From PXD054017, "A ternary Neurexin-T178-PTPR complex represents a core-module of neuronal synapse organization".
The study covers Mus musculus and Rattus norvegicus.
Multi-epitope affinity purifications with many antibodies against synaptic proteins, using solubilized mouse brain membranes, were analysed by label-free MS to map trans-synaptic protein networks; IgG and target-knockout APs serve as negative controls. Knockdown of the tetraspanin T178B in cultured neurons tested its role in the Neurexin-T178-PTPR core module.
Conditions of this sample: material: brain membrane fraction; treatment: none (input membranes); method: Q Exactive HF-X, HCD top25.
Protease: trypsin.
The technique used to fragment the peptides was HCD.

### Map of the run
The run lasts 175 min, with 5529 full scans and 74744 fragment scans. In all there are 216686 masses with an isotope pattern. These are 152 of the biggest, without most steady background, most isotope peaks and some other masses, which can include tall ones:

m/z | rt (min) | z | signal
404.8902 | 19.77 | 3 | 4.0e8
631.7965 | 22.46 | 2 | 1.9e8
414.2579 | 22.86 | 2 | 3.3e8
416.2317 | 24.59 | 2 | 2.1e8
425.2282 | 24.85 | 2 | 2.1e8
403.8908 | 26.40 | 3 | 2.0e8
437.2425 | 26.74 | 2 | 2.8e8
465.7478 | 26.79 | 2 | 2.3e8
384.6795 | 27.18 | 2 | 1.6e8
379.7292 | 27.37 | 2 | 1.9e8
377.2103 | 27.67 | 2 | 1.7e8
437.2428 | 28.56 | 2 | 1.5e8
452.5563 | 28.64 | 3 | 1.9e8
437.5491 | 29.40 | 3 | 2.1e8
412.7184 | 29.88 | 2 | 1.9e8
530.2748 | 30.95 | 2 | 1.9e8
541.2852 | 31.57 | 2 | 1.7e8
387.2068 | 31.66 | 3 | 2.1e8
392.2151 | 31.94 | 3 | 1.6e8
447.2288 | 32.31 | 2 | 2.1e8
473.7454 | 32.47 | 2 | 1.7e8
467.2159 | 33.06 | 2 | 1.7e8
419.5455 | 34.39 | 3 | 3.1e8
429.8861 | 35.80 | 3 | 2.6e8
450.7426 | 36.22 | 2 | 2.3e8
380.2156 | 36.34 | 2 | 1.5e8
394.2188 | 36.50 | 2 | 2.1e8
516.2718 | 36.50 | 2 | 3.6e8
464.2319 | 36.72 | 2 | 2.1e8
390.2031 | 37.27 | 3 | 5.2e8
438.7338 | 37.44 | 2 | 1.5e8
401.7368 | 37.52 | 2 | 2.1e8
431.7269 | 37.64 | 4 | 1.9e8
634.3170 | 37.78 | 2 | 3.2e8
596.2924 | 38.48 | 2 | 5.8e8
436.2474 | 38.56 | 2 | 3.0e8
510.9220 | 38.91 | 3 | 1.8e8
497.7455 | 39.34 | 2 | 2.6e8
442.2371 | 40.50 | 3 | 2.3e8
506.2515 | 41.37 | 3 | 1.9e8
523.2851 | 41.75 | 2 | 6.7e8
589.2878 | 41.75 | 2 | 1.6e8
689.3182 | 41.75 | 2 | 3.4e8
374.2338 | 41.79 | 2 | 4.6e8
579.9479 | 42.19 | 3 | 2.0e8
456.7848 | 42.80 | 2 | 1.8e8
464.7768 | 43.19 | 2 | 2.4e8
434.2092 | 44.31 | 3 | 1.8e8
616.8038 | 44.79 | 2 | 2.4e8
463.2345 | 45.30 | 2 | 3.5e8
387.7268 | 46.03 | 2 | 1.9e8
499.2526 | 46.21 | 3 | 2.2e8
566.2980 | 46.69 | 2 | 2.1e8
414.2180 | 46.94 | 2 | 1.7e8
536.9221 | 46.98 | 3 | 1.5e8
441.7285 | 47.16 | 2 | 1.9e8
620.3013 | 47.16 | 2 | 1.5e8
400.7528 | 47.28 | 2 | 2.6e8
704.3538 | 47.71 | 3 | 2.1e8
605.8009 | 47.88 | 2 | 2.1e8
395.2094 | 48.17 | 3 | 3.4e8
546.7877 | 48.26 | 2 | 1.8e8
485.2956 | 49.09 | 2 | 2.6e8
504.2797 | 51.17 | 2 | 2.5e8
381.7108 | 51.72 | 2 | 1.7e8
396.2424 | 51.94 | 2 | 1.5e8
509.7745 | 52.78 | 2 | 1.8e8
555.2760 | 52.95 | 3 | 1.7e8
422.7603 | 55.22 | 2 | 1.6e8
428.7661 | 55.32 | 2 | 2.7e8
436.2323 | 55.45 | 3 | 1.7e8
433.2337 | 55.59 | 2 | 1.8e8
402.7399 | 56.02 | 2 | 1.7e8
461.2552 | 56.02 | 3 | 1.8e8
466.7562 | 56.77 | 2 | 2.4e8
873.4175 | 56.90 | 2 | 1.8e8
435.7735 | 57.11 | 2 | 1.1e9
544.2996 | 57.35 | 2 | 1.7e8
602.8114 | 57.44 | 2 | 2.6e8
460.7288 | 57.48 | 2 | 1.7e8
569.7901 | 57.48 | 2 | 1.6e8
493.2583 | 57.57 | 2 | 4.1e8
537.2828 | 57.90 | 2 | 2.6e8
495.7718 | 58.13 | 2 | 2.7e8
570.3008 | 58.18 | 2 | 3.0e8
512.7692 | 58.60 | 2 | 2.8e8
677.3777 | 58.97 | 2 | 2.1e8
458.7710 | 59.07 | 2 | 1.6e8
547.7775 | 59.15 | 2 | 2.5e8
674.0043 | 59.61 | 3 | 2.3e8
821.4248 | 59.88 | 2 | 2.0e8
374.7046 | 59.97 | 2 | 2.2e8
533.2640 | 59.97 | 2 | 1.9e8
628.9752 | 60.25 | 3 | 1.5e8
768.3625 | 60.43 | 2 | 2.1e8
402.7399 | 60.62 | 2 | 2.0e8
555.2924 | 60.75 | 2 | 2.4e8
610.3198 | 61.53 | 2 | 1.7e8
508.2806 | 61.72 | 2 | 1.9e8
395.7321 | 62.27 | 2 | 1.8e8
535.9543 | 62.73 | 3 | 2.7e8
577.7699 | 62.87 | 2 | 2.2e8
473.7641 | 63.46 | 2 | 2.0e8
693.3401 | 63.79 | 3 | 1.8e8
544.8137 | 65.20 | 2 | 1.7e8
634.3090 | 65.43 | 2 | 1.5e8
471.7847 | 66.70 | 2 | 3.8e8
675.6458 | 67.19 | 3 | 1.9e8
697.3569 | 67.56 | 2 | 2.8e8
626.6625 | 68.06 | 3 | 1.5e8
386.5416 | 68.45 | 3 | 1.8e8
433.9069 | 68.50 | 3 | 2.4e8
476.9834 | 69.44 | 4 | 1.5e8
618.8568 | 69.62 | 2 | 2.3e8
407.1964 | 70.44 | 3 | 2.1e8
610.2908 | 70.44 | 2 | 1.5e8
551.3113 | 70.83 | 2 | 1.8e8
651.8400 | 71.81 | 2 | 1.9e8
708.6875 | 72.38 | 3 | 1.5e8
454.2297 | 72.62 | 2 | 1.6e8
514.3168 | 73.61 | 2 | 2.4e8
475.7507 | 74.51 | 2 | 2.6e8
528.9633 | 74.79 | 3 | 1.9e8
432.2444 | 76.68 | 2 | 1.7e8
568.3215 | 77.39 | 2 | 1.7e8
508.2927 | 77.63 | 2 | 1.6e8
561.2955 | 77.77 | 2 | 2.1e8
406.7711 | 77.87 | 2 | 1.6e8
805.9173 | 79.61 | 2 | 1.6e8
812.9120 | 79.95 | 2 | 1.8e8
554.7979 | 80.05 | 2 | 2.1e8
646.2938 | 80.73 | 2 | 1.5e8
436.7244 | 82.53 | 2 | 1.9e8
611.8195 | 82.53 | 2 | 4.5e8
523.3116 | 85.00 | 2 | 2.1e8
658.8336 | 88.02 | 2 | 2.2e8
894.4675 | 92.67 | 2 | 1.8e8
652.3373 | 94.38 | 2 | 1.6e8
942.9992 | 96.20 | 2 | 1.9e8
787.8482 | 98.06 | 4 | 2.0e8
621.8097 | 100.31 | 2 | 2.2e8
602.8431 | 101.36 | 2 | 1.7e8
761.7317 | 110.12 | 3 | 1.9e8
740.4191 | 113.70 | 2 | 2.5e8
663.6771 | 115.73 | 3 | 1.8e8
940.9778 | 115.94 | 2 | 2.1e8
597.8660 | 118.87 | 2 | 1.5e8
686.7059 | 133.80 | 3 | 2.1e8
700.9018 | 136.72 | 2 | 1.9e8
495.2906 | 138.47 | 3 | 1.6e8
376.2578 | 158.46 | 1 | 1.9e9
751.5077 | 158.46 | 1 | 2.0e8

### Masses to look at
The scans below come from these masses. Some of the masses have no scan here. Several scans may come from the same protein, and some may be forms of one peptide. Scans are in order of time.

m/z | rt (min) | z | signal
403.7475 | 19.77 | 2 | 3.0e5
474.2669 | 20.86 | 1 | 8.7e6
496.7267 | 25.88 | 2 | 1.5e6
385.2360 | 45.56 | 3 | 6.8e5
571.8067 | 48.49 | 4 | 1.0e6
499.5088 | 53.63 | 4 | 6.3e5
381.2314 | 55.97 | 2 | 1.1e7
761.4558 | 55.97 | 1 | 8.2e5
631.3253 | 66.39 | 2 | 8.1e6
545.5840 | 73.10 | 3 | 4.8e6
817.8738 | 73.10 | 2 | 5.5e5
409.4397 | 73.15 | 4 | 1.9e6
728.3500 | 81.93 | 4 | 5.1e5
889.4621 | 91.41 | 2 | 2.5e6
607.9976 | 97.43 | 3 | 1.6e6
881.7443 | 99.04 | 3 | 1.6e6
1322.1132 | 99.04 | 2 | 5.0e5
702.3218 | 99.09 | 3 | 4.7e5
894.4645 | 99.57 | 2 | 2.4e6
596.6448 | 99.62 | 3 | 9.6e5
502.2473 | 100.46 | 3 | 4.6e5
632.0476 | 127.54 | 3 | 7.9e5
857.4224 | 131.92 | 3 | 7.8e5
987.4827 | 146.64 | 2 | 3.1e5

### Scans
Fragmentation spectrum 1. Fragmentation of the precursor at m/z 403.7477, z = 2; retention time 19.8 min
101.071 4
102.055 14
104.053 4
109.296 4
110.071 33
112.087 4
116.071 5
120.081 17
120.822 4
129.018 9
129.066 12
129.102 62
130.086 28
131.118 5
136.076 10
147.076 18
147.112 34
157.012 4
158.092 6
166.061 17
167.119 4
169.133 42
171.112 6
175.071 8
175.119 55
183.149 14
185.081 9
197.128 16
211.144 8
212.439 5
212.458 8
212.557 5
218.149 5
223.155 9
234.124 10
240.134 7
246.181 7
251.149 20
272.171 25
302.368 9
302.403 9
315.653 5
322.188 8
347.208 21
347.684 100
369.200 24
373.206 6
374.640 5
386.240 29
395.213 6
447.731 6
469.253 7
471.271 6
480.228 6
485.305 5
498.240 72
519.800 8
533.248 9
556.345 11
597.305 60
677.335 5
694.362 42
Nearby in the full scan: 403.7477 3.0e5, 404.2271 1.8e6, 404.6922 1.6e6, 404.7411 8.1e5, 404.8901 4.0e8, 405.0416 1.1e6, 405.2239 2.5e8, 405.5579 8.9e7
Identified fragments: 147.112: y1 +K | 218.149: y2 +A | 386.240: y4 +PA | 485.305: y5 +V | 556.345: y6 +A | 347.208: y7++ +H | 251.149: b2 +LH | 322.188: b3 +A | 129.102: y1-H2O | 130.086: y1-NH3 | 223.155: a2 | 240.134: internal PAA | 110.071: imm. H
Peptide call: LHAVPAAK
Confidence: strong, 95%
Protein: Fibroblast growth factor receptor 1 (Fgfr1, P16092)

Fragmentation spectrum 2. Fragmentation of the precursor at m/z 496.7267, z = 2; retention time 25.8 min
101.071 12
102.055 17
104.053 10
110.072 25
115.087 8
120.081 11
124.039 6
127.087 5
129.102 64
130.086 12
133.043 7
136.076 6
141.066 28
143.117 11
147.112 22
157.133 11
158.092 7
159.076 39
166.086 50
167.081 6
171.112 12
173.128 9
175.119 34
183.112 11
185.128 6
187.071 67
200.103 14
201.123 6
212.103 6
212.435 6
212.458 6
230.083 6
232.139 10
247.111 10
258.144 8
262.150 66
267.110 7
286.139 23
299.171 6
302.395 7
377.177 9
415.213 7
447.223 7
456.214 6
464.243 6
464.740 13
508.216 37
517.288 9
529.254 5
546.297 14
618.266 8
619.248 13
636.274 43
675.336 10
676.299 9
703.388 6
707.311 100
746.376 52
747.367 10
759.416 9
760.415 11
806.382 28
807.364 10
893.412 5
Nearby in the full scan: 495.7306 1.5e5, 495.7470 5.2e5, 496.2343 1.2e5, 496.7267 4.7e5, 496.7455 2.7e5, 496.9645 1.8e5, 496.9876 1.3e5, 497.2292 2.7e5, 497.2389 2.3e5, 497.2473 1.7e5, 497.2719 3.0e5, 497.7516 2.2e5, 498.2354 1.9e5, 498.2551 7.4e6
Identified fragments: 175.119: y1 +R | 262.150: y2 +S | 377.177: y3 +D | 508.216: y4 +M | 636.274: y5 +Q | 707.311: y6 +A | 806.382: y7 +V | 187.071: b2 +GE | 286.139: b3 +V | 158.092: y1-NH3 | 618.266: y5-H2O | 619.248: y5-NH3 | 159.076: a2 | 258.144: a3 | 143.117: internal VA-CO | 171.112: internal VA | 200.103: internal AQ | 299.171: internal VAQ | 101.071: imm. Q | 102.055: imm. E | 104.053: imm. M
Peptide call: GEVAQMDSR
Confidence: very strong, 99%
Protein: Consortin (Cnst, Q8CBC4)

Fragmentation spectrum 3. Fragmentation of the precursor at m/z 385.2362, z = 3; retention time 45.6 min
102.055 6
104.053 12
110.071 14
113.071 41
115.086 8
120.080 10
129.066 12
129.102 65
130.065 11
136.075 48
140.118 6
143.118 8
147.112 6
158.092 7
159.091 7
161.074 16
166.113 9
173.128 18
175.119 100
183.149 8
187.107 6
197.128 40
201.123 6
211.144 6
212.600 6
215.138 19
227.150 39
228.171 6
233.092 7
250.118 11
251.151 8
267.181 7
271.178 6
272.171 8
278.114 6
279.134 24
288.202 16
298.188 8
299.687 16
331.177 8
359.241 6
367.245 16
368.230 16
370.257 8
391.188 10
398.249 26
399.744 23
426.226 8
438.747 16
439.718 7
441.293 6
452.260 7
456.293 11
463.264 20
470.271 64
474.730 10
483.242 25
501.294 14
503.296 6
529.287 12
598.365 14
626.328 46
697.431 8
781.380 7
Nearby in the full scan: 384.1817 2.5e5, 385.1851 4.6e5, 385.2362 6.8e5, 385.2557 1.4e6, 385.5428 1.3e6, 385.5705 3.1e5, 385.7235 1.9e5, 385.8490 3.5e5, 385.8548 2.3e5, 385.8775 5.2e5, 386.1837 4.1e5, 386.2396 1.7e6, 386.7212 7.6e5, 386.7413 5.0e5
Identified fragments: 175.119: y1 +R | 272.171: y2 +P | 470.271: y4 +PT | 598.365: y5 +K | 299.687: y5++ | 697.431: y6 +V | 399.744: y7++ +T | 158.092: y1-NH3 | 452.260: y4-H2O | 102.055: a1 | 215.138: a2
Peptide call: EIITVKPTPR
Confidence: very strong, 99%
Protein: Microtubule-associated protein 9 (Map9, Q3TRR0)

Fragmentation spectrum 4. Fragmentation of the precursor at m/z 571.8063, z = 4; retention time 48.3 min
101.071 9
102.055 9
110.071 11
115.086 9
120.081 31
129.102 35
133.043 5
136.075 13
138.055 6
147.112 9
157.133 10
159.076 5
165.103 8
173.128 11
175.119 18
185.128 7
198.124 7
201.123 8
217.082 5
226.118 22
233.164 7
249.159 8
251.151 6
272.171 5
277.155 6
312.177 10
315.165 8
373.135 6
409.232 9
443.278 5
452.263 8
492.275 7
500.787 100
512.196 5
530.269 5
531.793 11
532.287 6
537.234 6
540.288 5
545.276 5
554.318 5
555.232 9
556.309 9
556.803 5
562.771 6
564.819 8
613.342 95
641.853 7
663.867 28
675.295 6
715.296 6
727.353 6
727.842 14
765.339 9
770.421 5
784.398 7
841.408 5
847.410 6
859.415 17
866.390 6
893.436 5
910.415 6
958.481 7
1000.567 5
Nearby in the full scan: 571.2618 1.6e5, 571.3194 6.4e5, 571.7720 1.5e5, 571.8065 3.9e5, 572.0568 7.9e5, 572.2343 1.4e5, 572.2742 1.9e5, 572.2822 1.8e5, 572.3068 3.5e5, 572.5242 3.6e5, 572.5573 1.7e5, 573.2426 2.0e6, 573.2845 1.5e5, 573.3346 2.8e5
Identified fragments: 175.119: y1 +R | 272.171: y2 +P | 277.155: y5++ +PPS | 452.263: y8++ +PPR | 1000.567: y9 +P | 500.787: y9++ | 564.819: y10++ +Q | 613.342: y11++ +P | 409.232: y11+++ | 663.867: y12++ +T | 770.421: y15++ +GGV | 185.128: b2 +AL | 859.415: b9 | 958.481: b10 +V | 530.269: b11++ +T | 492.275: y9-NH3++ | 556.309: y10-NH3++ | 727.353: b7-H2O | 841.408: b9-H2O | 157.133: a2 | 173.128: internal VT-CO | 198.124: internal PQ-CO | 201.123: internal VT | 217.082: internal ES | 226.118: internal PQ | 315.165: internal GGVT | 101.071: imm. Q | 102.055: imm. E | 556.803: y10-NH3++ 13C
Peptide call: ALKESSEGGVTPQPPPRPPSPR
Confidence: very strong, 99%
Protein: SH3 and multiple ankyrin repeat domains protein 1 (Shank1, D3YZU1)

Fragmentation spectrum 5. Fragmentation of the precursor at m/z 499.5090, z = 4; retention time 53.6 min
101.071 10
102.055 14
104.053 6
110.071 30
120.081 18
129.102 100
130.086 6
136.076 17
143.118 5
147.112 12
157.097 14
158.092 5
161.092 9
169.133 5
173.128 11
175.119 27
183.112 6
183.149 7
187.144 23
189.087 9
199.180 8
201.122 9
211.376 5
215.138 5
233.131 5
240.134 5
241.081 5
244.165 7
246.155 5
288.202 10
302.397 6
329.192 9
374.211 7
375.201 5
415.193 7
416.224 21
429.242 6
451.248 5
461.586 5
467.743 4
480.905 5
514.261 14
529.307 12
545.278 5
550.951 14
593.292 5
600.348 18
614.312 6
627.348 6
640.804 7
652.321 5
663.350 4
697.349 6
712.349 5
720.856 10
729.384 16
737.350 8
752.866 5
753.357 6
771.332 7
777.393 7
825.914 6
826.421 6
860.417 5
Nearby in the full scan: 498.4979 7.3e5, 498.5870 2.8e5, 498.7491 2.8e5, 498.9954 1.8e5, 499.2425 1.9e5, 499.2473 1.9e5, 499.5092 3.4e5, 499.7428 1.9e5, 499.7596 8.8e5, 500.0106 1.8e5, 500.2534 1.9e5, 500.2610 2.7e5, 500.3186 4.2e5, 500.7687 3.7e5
Identified fragments: 175.119: y1 +R | 329.192: y3 +PG | 416.224: y4 +S | 529.307: y5 +I | 600.348: y6 +A | 729.384: y7 +E | 429.242: y8++ +K | 652.321: y12++ | 720.856: y13++ +H | 480.905: y13+++ | 777.393: y14++ +L | 825.914: y15++ +P | 550.951: y15+++ | 157.097: b2 +GV | 158.092: y1-NH3 | 712.349: y7-NH3 | 593.292: y11-NH3++ | 240.134: b3-H2O | 129.102: a2 | 161.092: internal TS-CO | 173.128: internal VT-CO | 183.112: internal VT-H2O | 189.087: internal TS | 201.122: internal VT | 102.055: imm. E | 110.071: imm. H | 826.421: y15++ 13C
Peptide call: GVTSPLHTDTEKEAISPGR
Confidence: very strong, 99%
Protein: NHS-like protein 2 (Nhsl2, B1AXH1)

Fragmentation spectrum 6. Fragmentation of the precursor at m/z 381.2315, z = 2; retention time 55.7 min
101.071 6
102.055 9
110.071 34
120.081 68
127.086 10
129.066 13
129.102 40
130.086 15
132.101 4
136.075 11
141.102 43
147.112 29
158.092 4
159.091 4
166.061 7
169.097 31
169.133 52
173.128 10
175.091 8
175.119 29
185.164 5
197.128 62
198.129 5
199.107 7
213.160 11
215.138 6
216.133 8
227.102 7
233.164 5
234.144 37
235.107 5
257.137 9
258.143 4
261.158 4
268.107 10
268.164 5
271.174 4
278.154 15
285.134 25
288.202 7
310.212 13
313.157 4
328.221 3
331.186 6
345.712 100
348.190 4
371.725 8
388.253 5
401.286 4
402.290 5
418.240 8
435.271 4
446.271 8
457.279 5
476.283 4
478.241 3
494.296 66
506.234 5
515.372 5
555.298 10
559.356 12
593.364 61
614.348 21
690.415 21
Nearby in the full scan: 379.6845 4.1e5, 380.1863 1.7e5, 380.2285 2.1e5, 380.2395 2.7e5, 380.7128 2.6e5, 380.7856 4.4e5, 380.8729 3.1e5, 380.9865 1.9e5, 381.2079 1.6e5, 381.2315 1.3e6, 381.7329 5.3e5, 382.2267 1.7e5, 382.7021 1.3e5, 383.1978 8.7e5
Identified fragments: 147.112: y1 +K | 234.144: y2 +S | 494.296: y4 +LF | 593.364: y5 +V | 690.415: y6 +P | 345.712: y6++ | 169.097: b2 +AP | 268.164: b3 +V | 129.102: y1-H2O | 130.086: y1-NH3 | 216.133: y2-H2O | 476.283: y4-H2O | 141.102: a2 | 169.133: internal PV-CO | 185.164: internal VL-CO | 197.128: internal PV | 213.160: internal VL | 233.164: internal LF-CO | 235.107: internal FS | 261.158: internal LF | 310.212: internal PVL | 348.190: internal LFS | 457.279: internal PVLF | 120.081: imm. F | 198.129: internal PV 13C
Peptide call: APVLFSK
Confidence: strong, 85%
Protein: NAD(P) transhydrogenase, mitochondrial (Nnt, Q61941)

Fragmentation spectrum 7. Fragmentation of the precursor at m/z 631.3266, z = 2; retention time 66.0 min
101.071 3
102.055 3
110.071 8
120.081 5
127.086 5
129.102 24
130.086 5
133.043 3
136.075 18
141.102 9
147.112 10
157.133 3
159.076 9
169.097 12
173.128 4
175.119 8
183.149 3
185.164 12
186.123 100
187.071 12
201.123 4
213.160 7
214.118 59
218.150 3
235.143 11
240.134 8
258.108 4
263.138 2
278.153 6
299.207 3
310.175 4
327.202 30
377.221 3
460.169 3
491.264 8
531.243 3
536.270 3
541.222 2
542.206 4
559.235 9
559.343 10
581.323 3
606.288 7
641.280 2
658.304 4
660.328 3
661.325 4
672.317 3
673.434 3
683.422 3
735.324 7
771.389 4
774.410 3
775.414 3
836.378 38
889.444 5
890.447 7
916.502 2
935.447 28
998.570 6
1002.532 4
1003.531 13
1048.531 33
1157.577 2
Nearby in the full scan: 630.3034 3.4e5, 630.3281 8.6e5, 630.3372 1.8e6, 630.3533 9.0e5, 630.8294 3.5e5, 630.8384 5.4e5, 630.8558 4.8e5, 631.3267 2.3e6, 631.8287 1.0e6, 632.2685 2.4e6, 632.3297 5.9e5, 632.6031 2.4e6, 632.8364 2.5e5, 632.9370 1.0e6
Identified fragments: 147.112: y1 +K | 278.153: y2 +M | 377.221: y3 +V | 491.264: y4 +N | 606.288: y5 +D | 836.378: y7 +TE | 935.447: y8 +V | 1048.531: y9 +L | 214.118: b2 +NV | 327.202: b3 +L | 771.389: b7 | 129.102: y1-H2O | 130.086: y1-NH3 | 310.175: b3-NH3 | 186.123: a2 | 299.207: a3 | 173.128: internal VT-CO | 185.164: internal VL-CO | 201.123: internal VT | 213.160: internal VL | 460.169: internal TEDN | 102.055: imm. E
Peptide call: NVLVTEDNVMK
Confidence: very strong, 99%
Protein: Fibroblast growth factor receptor 1 (Fgfr1, P16092) (or a close relative)

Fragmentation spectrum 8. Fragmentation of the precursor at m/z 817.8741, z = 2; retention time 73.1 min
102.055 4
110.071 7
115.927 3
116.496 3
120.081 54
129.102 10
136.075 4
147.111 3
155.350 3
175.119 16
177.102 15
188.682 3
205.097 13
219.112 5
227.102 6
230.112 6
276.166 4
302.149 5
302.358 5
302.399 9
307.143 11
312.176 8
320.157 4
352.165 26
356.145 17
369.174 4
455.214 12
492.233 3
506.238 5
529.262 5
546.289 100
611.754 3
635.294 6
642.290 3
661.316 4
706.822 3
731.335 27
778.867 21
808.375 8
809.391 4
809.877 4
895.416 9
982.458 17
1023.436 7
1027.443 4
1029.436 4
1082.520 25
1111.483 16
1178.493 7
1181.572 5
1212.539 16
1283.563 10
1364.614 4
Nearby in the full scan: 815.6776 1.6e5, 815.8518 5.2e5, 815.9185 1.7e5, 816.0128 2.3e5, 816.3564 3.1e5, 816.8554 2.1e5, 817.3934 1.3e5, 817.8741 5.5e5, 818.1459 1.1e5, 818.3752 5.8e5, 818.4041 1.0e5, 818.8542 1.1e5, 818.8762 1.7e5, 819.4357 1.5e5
Identified fragments: 175.119: y1 +R | 312.176: y2 +H | 546.289: y4 +PH | 661.316: y5 +D | 895.416: y7 +SF | 1111.483: y9 +ES | 1212.539: y10 +T | 1283.563: y11 +A | 642.290: y11++ | 205.097: b2 +GF | 352.165: b3 +F | 529.262: y4-NH3 | 706.822: y12-H2O++ | 506.238: b5-H2O | 177.102: a2 | 219.112: internal FA | 302.149: internal FAT-H2O | 320.157: internal FAT | 102.055: imm. E | 110.071: imm. H | 120.081: imm. F
Peptide call: GFFATESSFDPHHR
Confidence: very strong, 99%
Protein: SH3 and multiple ankyrin repeat domains protein 1 (Shank1, D3YZU1)

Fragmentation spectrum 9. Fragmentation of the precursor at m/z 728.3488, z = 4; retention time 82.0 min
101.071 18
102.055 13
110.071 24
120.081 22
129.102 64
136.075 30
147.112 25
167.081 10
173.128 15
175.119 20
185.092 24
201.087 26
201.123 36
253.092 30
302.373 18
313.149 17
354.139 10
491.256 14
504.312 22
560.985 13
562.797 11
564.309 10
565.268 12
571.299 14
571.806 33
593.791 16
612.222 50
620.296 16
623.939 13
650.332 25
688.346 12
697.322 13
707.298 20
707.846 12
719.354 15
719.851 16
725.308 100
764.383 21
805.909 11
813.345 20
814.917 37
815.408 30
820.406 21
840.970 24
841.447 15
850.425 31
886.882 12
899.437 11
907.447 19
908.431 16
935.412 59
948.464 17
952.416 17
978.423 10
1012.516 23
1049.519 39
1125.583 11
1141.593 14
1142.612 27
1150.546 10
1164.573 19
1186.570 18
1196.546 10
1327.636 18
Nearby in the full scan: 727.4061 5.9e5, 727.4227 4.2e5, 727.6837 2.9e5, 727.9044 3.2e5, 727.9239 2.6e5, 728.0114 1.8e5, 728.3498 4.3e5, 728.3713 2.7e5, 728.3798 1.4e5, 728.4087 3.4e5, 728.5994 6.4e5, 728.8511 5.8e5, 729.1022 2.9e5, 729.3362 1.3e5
Identified fragments: 175.119: y1 +R | 491.256: y5 | 620.296: y6 +E | 820.406: y8 +SL | 948.464: y9 +Q | 1049.519: y10 +T | 1186.570: y11 +H | 593.791: y11++ | 650.332: y12++ +L | 707.846: y13++ +D | 764.383: y14++ +L | 814.917: y15++ +T | 850.425: y16++ +A | 907.447: y17++ +N | 253.092: b2 +DH | 354.139: b3 +T | 612.222: b5 +EE | 725.308: b6 +L | 805.909: y15-H2O++ | 707.298: b6-H2O | 978.423: b9-H2O | 167.081: internal PS-H2O | 173.128: internal SL-CO | 185.092: internal PS | 201.123: internal SL | 101.071: imm. Q | 102.055: imm. E | 110.071: imm. H | 815.408: y15++ 13C
Peptide call: DHTEELPSSTNATLDLHTQSLETAGSR
Confidence: very strong, 99%
Protein: Consortin (Cnst, Q8CBC4)

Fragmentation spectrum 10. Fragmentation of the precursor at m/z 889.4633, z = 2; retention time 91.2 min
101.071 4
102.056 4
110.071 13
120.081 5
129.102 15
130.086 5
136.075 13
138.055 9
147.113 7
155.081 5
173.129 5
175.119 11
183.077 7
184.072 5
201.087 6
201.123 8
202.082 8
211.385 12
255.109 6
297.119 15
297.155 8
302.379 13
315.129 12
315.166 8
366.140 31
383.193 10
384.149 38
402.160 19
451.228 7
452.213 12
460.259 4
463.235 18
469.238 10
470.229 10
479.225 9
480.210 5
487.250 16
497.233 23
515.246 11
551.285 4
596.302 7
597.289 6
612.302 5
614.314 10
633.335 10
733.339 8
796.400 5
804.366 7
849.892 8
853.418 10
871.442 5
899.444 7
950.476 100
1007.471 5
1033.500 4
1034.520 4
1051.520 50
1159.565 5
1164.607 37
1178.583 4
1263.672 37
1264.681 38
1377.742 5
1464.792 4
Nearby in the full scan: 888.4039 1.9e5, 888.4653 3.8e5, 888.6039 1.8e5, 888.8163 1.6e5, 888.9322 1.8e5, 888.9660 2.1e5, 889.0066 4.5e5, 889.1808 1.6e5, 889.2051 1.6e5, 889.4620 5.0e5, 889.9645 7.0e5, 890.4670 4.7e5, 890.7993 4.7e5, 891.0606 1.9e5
Identified fragments: 147.113: y1 +K | 463.235: y4 +C[Propionamide]AA | 633.335: y6 +GL | 796.400: y7 +Y | 853.418: y8 +G | 950.476: y9 +P | 1051.520: y10 +T | 1164.607: y11 +I | 1263.672: y12 +V | 201.087: b2 +EA | 315.129: b3 +N | 402.160: b4 +S | 515.246: b5 +I | 614.314: b6 +V | 129.102: y1-H2O | 130.086: y1-NH3 | 201.123: y2-NH3 | 1033.500: y10-H2O | 183.077: b2-H2O | 297.119: b3-H2O | 384.149: b4-H2O | 497.233: b5-H2O | 596.302: b6-H2O | 597.289: b6-NH3 | 102.056: a1 | 487.250: a5 | 155.081: internal PG | 184.072: internal NS-H2O | 202.082: internal NS | 297.155: internal NSI-H2O | 315.166: internal NSI | 136.075: imm. Y | 1034.520: y10-H2O 13C | 1264.681: y12 13C
Peptide call: EANSIVITPGYGLC[Propionamide]AAK
Confidence: moderate, 70%
Protein: NAD(P) transhydrogenase, mitochondrial (Nnt, Q61941), if the peptide is right

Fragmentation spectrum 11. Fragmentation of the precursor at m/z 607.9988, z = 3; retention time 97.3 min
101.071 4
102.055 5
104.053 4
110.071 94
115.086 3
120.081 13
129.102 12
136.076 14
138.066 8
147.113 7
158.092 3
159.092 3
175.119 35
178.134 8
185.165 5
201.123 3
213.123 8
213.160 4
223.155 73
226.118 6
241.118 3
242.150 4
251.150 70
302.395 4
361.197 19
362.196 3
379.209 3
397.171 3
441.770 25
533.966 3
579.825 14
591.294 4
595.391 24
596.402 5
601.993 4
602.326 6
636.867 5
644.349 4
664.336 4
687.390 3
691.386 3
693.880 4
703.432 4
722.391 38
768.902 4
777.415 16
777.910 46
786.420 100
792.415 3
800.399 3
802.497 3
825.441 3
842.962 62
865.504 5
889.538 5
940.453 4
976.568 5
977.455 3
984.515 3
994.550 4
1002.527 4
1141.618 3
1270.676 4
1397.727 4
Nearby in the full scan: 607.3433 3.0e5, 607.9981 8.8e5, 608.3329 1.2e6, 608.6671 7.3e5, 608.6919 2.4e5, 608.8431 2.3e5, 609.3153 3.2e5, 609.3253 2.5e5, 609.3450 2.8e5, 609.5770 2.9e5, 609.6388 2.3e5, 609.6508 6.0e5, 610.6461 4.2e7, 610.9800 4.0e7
Identified fragments: 175.119: y1 +R | 595.391: y5 | 441.770: y7++ +MR | 579.825: y9++ +FE | 644.349: y10++ +E | 693.880: y11++ +V | 722.391: y12++ +G | 786.420: y13++ +Q | 842.962: y14++ +L | 251.150: b2 +HL | 379.209: b3 +Q | 664.336: b6 +GVE | 940.453: b8 +FE | 158.092: y1-NH3 | 865.504: y7-NH3 | 994.550: y8-NH3 | 1141.618: y9-NH3 | 777.415: y13-H2O++ | 777.910: y13-NH3++ | 361.197: b3-H2O | 223.155: a2 | 601.993: parent-H2O+++ | 602.326: parent-NH3+++ | 242.150: internal LQ | 101.071: imm. Q | 102.055: imm. E | 104.053: imm. M | 110.071: imm. H | 120.081: imm. F | 362.196: b3-H2O 13C | 596.402: y5 13C
Peptide call: HLQGVEFEMRPPLLR
Confidence: very strong, 99%
Protein: SH3 and multiple ankyrin repeat domains protein 1 (Shank1, D3YZU1)

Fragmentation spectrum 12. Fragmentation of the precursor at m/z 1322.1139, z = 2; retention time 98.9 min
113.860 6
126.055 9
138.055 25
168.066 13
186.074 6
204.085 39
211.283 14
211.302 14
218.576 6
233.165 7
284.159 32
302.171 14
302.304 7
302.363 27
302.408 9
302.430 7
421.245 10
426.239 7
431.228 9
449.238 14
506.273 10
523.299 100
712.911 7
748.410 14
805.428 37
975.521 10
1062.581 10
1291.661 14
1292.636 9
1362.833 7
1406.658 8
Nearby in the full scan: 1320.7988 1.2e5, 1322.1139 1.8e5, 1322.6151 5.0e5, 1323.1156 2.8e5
Identified fragments: 426.239: y4 | 523.299: y5 +P | 748.410: y8 +PGA | 805.428: y9 +G | 975.521: y11 +GL | 1062.581: y12 +S | 1291.661: y15 +GGD | 1406.658: y16 +D | 302.171: b3 +STL | 449.238: b4 +F | 506.273: y5-NH3 | 284.159: b3-H2O | 431.228: b4-H2O | 421.245: a4
Peptide call: STLFLSTDAGDEDGGDSGLGPGAPPGPR
Confidence: strong, 90%
Protein: SH3 and multiple ankyrin repeat domains protein 1 (Shank1, D3YZU1)

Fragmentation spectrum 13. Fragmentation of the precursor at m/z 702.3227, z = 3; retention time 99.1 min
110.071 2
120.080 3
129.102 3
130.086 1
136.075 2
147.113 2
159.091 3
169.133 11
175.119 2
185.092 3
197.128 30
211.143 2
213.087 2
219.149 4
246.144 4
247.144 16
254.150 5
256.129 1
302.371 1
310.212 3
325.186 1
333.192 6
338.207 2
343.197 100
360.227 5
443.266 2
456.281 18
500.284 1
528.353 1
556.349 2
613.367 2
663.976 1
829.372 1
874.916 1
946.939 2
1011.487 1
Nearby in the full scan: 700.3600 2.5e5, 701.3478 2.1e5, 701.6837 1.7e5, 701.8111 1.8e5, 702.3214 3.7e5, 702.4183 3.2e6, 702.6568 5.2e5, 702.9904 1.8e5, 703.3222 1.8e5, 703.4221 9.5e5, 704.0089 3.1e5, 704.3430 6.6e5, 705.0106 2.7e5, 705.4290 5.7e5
Identified fragments: 147.113: y1 +K | 333.192: y2 +W | 1011.487: y7 | 874.916: y13++ | 946.939: y15++ +GS | 663.976: y16+++ +P | 213.087: b2 +DP | 829.372: b14++ | 129.102: y1-H2O | 130.086: y1-NH3 | 185.092: a2 | 110.071: imm. H | 120.080: imm. F | 136.075: imm. Y | 159.091: imm. W
Peptide call: DPGSTQFSHHWYLTDWK
Confidence: strong, 90%
Protein: NHS-like protein 2 (Nhsl2, B1AXH1)

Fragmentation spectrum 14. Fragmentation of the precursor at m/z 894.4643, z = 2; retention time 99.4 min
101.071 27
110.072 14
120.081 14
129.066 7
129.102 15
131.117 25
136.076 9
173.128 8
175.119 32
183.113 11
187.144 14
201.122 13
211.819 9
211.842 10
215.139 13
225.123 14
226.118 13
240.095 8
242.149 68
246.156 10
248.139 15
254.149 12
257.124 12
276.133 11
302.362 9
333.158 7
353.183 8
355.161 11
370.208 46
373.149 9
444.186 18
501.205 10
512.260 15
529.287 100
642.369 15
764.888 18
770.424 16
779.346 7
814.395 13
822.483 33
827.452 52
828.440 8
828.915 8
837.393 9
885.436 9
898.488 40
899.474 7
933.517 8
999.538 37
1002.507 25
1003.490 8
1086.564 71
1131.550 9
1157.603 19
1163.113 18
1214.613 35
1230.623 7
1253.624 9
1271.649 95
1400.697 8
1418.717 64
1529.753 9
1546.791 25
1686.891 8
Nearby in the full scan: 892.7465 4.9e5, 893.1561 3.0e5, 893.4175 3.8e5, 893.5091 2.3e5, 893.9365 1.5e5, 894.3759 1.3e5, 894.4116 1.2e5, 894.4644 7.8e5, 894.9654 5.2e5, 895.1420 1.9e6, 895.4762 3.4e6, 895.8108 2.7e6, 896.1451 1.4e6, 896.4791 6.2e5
Identified fragments: 175.119: y1 +R | 246.156: y2 +A | 529.287: y4 +PW | 642.369: y5 +L | 770.424: y7 +GA | 827.452: y8 +G | 898.488: y9 +A | 999.538: y10 +T | 1086.564: y11 +S | 1157.603: y12 +A | 1271.649: y14 +GG | 1418.717: y15 +F | 242.149: b2 +LQ | 370.208: b3 +Q | 512.260: y4-NH3 | 1400.697: y15-H2O | 1529.753: y16-NH3 | 764.888: y16-H2O++ | 828.915: y17-H2O++ | 225.123: b2-NH3 | 353.183: b3-NH3 | 129.066: internal GA | 248.139: internal QF-CO | 257.124: internal QQ | 276.133: internal QF | 333.158: internal QFG | 101.071: imm. Q | 120.081: imm. F
Peptide call: LQQFGGASTAGGALPWAR
Confidence: very strong, 99%
Protein: SH3 and multiple ankyrin repeat domains protein 1 (Shank1, D3YZU1)

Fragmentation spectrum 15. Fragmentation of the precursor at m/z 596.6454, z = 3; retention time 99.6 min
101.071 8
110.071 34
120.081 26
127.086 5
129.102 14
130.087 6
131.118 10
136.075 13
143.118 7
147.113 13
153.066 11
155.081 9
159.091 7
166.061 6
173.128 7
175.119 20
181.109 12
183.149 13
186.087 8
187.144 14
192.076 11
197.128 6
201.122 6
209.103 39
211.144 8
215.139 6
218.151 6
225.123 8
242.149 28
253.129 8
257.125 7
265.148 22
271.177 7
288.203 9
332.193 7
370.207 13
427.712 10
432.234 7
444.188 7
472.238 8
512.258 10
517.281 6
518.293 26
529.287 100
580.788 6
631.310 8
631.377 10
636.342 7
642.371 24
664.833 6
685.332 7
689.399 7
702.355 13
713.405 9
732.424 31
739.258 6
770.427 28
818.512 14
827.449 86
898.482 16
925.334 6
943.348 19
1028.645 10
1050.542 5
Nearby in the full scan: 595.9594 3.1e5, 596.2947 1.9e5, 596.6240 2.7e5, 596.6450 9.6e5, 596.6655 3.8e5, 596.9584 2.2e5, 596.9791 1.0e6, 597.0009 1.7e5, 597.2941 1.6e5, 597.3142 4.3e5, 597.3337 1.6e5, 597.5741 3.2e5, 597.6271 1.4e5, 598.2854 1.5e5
Same neutral mass as scan 14, in a different charge state and at about the same time. Recurring here: that scan's b2, b3, y1, y4, y5, y7, y8 and y9.
Identified fragments: 175.119: y1 +R | 432.234: y3 +WA | 529.287: y4 +P | 265.148: y4++ | 642.371: y5 +L | 713.405: y6 +A | 770.427: y7 +G | 827.449: y8 +G | 898.482: y9 +A | 242.149: b2 +LQ | 370.207: b3 +Q | 517.281: b4 +F | 631.310: b6 +GG | 702.355: b7 +A | 512.258: y4-NH3 | 225.123: b2-NH3 | 685.332: b7-NH3 | 183.149: internal LP-CO | 186.087: internal GGA | 211.144: internal LP | 257.125: internal QQ | 101.071: imm. Q | 120.081: imm. F | 159.091: imm. W
Peptide call: LQQFGGASTAGGALPWAR
Confidence: very strong, 99%
Protein: SH3 and multiple ankyrin repeat domains protein 1 (Shank1, D3YZU1)
Likely interfering peptide: EANHDGDFGITLTELR (3+), giving 288.203: y2 | 518.293: y4 | 631.377: y5 | 732.424: y6 | 739.258: b7 | 943.348: b9

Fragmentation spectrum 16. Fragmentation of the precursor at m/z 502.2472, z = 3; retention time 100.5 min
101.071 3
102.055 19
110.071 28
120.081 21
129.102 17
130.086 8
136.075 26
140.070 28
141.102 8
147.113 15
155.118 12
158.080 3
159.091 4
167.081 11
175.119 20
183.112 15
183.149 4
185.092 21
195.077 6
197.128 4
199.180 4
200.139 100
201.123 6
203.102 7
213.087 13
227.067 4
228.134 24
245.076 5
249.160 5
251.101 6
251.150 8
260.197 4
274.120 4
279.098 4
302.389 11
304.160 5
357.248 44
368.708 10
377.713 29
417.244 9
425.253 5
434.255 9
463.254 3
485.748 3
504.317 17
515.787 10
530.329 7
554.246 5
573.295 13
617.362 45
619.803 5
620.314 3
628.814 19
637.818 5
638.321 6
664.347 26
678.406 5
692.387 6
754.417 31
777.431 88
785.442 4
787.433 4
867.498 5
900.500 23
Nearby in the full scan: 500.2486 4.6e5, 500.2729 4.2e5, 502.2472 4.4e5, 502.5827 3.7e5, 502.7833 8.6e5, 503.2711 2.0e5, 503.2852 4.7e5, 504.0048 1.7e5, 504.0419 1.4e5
Identified fragments: 175.119: y1 +R | 304.160: y2 +E | 417.244: y3 +L | 530.329: y4 +L | 617.362: y5 +S | 754.417: y6 +H | 377.713: y6++ | 867.498: y7 +L | 434.255: y7++ | 515.787: y8++ +Y | 573.295: y9++ +D | 637.818: y10++ +E | 368.708: y6-H2O++ | 425.253: y7-H2O++ | 628.814: y10-H2O++ | 213.087: b2-H2O | 102.055: a1 | 203.102: a2 | 110.071: imm. H | 136.075: imm. Y | 638.321: y10++ 13C
Peptide call: ETEDYLHSLLER
Confidence: very strong, 99%
Protein: Consortin (Cnst, Q8CBC4)

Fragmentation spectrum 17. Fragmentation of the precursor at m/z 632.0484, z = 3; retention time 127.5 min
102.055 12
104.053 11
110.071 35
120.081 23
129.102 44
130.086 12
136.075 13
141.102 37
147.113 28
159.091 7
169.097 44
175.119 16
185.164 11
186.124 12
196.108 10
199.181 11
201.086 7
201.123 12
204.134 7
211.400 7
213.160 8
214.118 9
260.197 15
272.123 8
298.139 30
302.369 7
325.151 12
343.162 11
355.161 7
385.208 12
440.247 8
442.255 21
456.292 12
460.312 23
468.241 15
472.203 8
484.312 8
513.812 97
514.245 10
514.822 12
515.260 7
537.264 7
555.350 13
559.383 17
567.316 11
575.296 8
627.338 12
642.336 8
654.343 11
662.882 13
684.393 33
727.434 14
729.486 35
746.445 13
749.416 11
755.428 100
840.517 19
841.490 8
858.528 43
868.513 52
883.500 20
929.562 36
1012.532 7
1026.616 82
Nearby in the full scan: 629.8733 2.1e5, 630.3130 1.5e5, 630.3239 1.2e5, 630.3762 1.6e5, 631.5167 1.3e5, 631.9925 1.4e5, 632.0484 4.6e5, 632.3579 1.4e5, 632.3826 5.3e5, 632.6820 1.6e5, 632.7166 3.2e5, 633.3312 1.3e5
Identified fragments: 147.113: y1 +K | 260.197: y2 +L | 460.312: y4 +SI | 559.383: y5 +V | 729.486: y7 +GL | 858.528: y8 +E | 929.562: y9 +A | 1026.616: y10 +P | 513.812: y10++ | 484.312: b4 | 555.350: b5 +A | 684.393: b6 +E | 755.428: b7 +A | 868.513: b8 +I | 129.102: y1-H2O | 130.086: y1-NH3 | 840.517: y8-H2O | 727.434: a7 | 141.102: internal PA-CO | 169.097: internal PA | 185.164: internal LV-CO | 201.086: internal AE | 201.123: internal SI | 213.160: internal LV | 272.123: internal AEA | 298.139: internal PAE | 355.161: internal PAEG | 385.208: internal IAEA | 468.241: internal PAEGL | 567.316: internal PAEGLV | 102.055: imm. E
Peptide call: KIEIAEAIPAEGLVSILK
Confidence: very strong, 99%
Protein: Consortin (Cnst, Q8CBC4)

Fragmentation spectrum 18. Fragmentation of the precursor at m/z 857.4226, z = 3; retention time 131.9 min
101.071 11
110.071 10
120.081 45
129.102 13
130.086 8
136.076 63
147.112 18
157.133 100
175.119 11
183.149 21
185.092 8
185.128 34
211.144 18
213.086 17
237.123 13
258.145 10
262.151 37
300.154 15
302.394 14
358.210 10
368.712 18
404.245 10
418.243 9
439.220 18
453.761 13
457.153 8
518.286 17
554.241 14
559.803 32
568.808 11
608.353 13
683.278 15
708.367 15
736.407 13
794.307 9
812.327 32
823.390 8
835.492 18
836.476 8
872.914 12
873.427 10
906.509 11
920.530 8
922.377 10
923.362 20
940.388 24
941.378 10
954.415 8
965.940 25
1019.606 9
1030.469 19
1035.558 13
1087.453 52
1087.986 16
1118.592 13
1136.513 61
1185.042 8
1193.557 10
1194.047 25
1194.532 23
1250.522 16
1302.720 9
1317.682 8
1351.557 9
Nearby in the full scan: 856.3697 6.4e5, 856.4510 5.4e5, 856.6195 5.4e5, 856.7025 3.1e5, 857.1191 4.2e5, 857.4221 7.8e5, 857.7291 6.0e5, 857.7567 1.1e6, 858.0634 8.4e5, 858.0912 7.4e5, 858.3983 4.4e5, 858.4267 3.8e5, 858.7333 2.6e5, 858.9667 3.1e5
Identified fragments: 147.112: y1 +K | 439.220: y3 +YE | 554.241: y4 +D | 683.278: y5 +E | 812.327: y6 +E | 940.388: y7 +Q | 1087.453: y8 +F | 1250.522: y9 +Y | 1351.557: y10 +T | 1193.557: y19++ | 185.128: b2 +AL | 920.530: b8 | 1019.606: b9 +V | 129.102: y1-H2O | 130.086: y1-NH3 | 258.145: y2-H2O | 794.307: y6-H2O | 922.377: y7-H2O | 923.362: y7-NH3 | 1136.513: y18-NH3++ | 1185.042: y19-NH3++ | 1302.720: b12-H2O | 157.133: a2 | 183.149: internal LP-CO | 211.144: internal LP | 300.154: internal VAE | 358.210: internal PLF | 608.353: internal PLFLH | 736.407: internal PLFLHQ | 101.071: imm. Q | 110.071: imm. H | 120.081: imm. F | 136.076: imm. Y | 941.378: y7 13C | 1194.047: y19++ 13C | 1194.532: y19++ 13C2
Peptide call: ALPLFLHQVAETYFQEEDYEK
Confidence: very strong, 99%
Protein: Consortin (Cnst, Q8CBC4)

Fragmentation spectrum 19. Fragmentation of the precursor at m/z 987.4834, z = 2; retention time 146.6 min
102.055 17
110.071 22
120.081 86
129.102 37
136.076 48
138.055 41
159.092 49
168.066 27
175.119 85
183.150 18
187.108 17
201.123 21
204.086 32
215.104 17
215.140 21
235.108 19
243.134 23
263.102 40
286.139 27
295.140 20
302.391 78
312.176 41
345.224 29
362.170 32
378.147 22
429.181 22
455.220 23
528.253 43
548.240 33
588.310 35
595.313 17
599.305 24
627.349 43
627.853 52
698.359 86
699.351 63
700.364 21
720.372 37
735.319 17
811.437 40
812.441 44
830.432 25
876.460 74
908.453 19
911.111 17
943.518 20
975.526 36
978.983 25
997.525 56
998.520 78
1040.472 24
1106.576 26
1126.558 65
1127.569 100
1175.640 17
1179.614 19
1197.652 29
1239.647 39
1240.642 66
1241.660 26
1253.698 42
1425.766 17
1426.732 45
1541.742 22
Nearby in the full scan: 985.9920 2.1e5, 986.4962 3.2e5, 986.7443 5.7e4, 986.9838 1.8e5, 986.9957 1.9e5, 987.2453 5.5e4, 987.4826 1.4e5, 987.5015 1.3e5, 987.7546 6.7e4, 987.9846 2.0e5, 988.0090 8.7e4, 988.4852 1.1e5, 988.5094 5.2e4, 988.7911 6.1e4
Identified fragments: 175.119: y1 +R | 312.176: y2 +H | 528.253: y4 +SE | 698.359: y6 +GL | 811.437: y7 +L | 997.525: y8 +W | 1126.558: y9 +E | 1239.647: y10 +L | 263.102: b2 +FD | 362.170: b3 +V | 548.240: b5 +AD | 235.108: a2 | 286.139: internal DVA | 102.055: imm. E | 110.071: imm. H | 120.081: imm. F | 159.092: imm. W | 699.351: y6 13C | 700.364: y6 13C2 | 812.441: y7 13C | 998.520: y8 13C | 1127.569: y9 13C | 1240.642: y10 13C | 1241.660: y10 13C2
Peptide call: FDVADWLEWLGLSEHR picked at isotope +1
Confidence: very strong, 99%
Protein: SH3 and multiple ankyrin repeat domains protein 1 (Shank1, D3YZU1)

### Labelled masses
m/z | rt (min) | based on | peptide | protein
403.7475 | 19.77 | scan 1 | LHAVPAAK | Fgfr1
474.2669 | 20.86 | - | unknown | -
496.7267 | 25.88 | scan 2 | GEVAQMDSR | Cnst
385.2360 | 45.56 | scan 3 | EIITVKPTPR | Map9
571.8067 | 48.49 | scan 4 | ALKESSEGGVTPQPPPRPPSPR | Shank1
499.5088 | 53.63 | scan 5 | GVTSPLHTDTEKEAISPGR | Nhsl2
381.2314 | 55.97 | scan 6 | APVLFSK | Nnt
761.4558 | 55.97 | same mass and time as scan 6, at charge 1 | APVLFSK | Nnt
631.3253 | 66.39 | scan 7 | NVLVTEDNVMK | Fgfr1 (or a close relative)
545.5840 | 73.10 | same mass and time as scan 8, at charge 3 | GFFATESSFDPHHR | Shank1
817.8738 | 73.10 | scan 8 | GFFATESSFDPHHR | Shank1
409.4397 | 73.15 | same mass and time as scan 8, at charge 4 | GFFATESSFDPHHR | Shank1
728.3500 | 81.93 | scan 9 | DHTEELPSSTNATLDLHTQSLETAGSR | Cnst
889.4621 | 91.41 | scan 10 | EANSIVITPGYGLC[Propionamide]AAK (uncertain) | Nnt, if the peptide is right
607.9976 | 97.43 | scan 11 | HLQGVEFEMRPPLLR | Shank1
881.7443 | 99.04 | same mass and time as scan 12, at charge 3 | STLFLSTDAGDEDGGDSGLGPGAPPGPR | Shank1
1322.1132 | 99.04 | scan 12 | STLFLSTDAGDEDGGDSGLGPGAPPGPR | Shank1
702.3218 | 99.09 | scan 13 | DPGSTQFSHHWYLTDWK | Nhsl2
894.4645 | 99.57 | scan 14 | LQQFGGASTAGGALPWAR | Shank1
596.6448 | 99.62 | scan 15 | LQQFGGASTAGGALPWAR | Shank1
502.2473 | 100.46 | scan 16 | ETEDYLHSLLER | Cnst
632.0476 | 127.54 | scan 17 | KIEIAEAIPAEGLVSILK | Cnst
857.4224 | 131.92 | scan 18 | ALPLFLHQVAETYFQEEDYEK | Cnst
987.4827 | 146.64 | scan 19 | FDVADWLEWLGLSEHR picked at isotope +1 | Shank1

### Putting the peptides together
- Scans 1 and 7: 2 peptides of Fibroblast growth factor receptor 1 (Fgfr1, P16092). These scans cover residues 165-172 and 628-638 of its 822 residues. 1 of the peptides could also come from a close relative.
- Scans 2, 9, 16, 17 and 18: 5 peptides of Consortin (Cnst, Q8CBC4). These scans cover residues 171-200, 349-375, 529-540 and 593-610 of its 711 residues.
- Scans 4, 8, 11, 12, 14, 15 and 19: 6 peptides of SH3 and multiple ankyrin repeat domains protein 1 (Shank1, D3YZU1). These scans cover residues 862-875, 1258-1285, 1367-1388, 1884-1901, 1988-2002 and 2107-2122 of its 2167 residues.
- Scans 5 and 13: 2 peptides of NHS-like protein 2 (Nhsl2, B1AXH1). These scans cover residues 627-643 and 1052-1070 of its 1219 residues.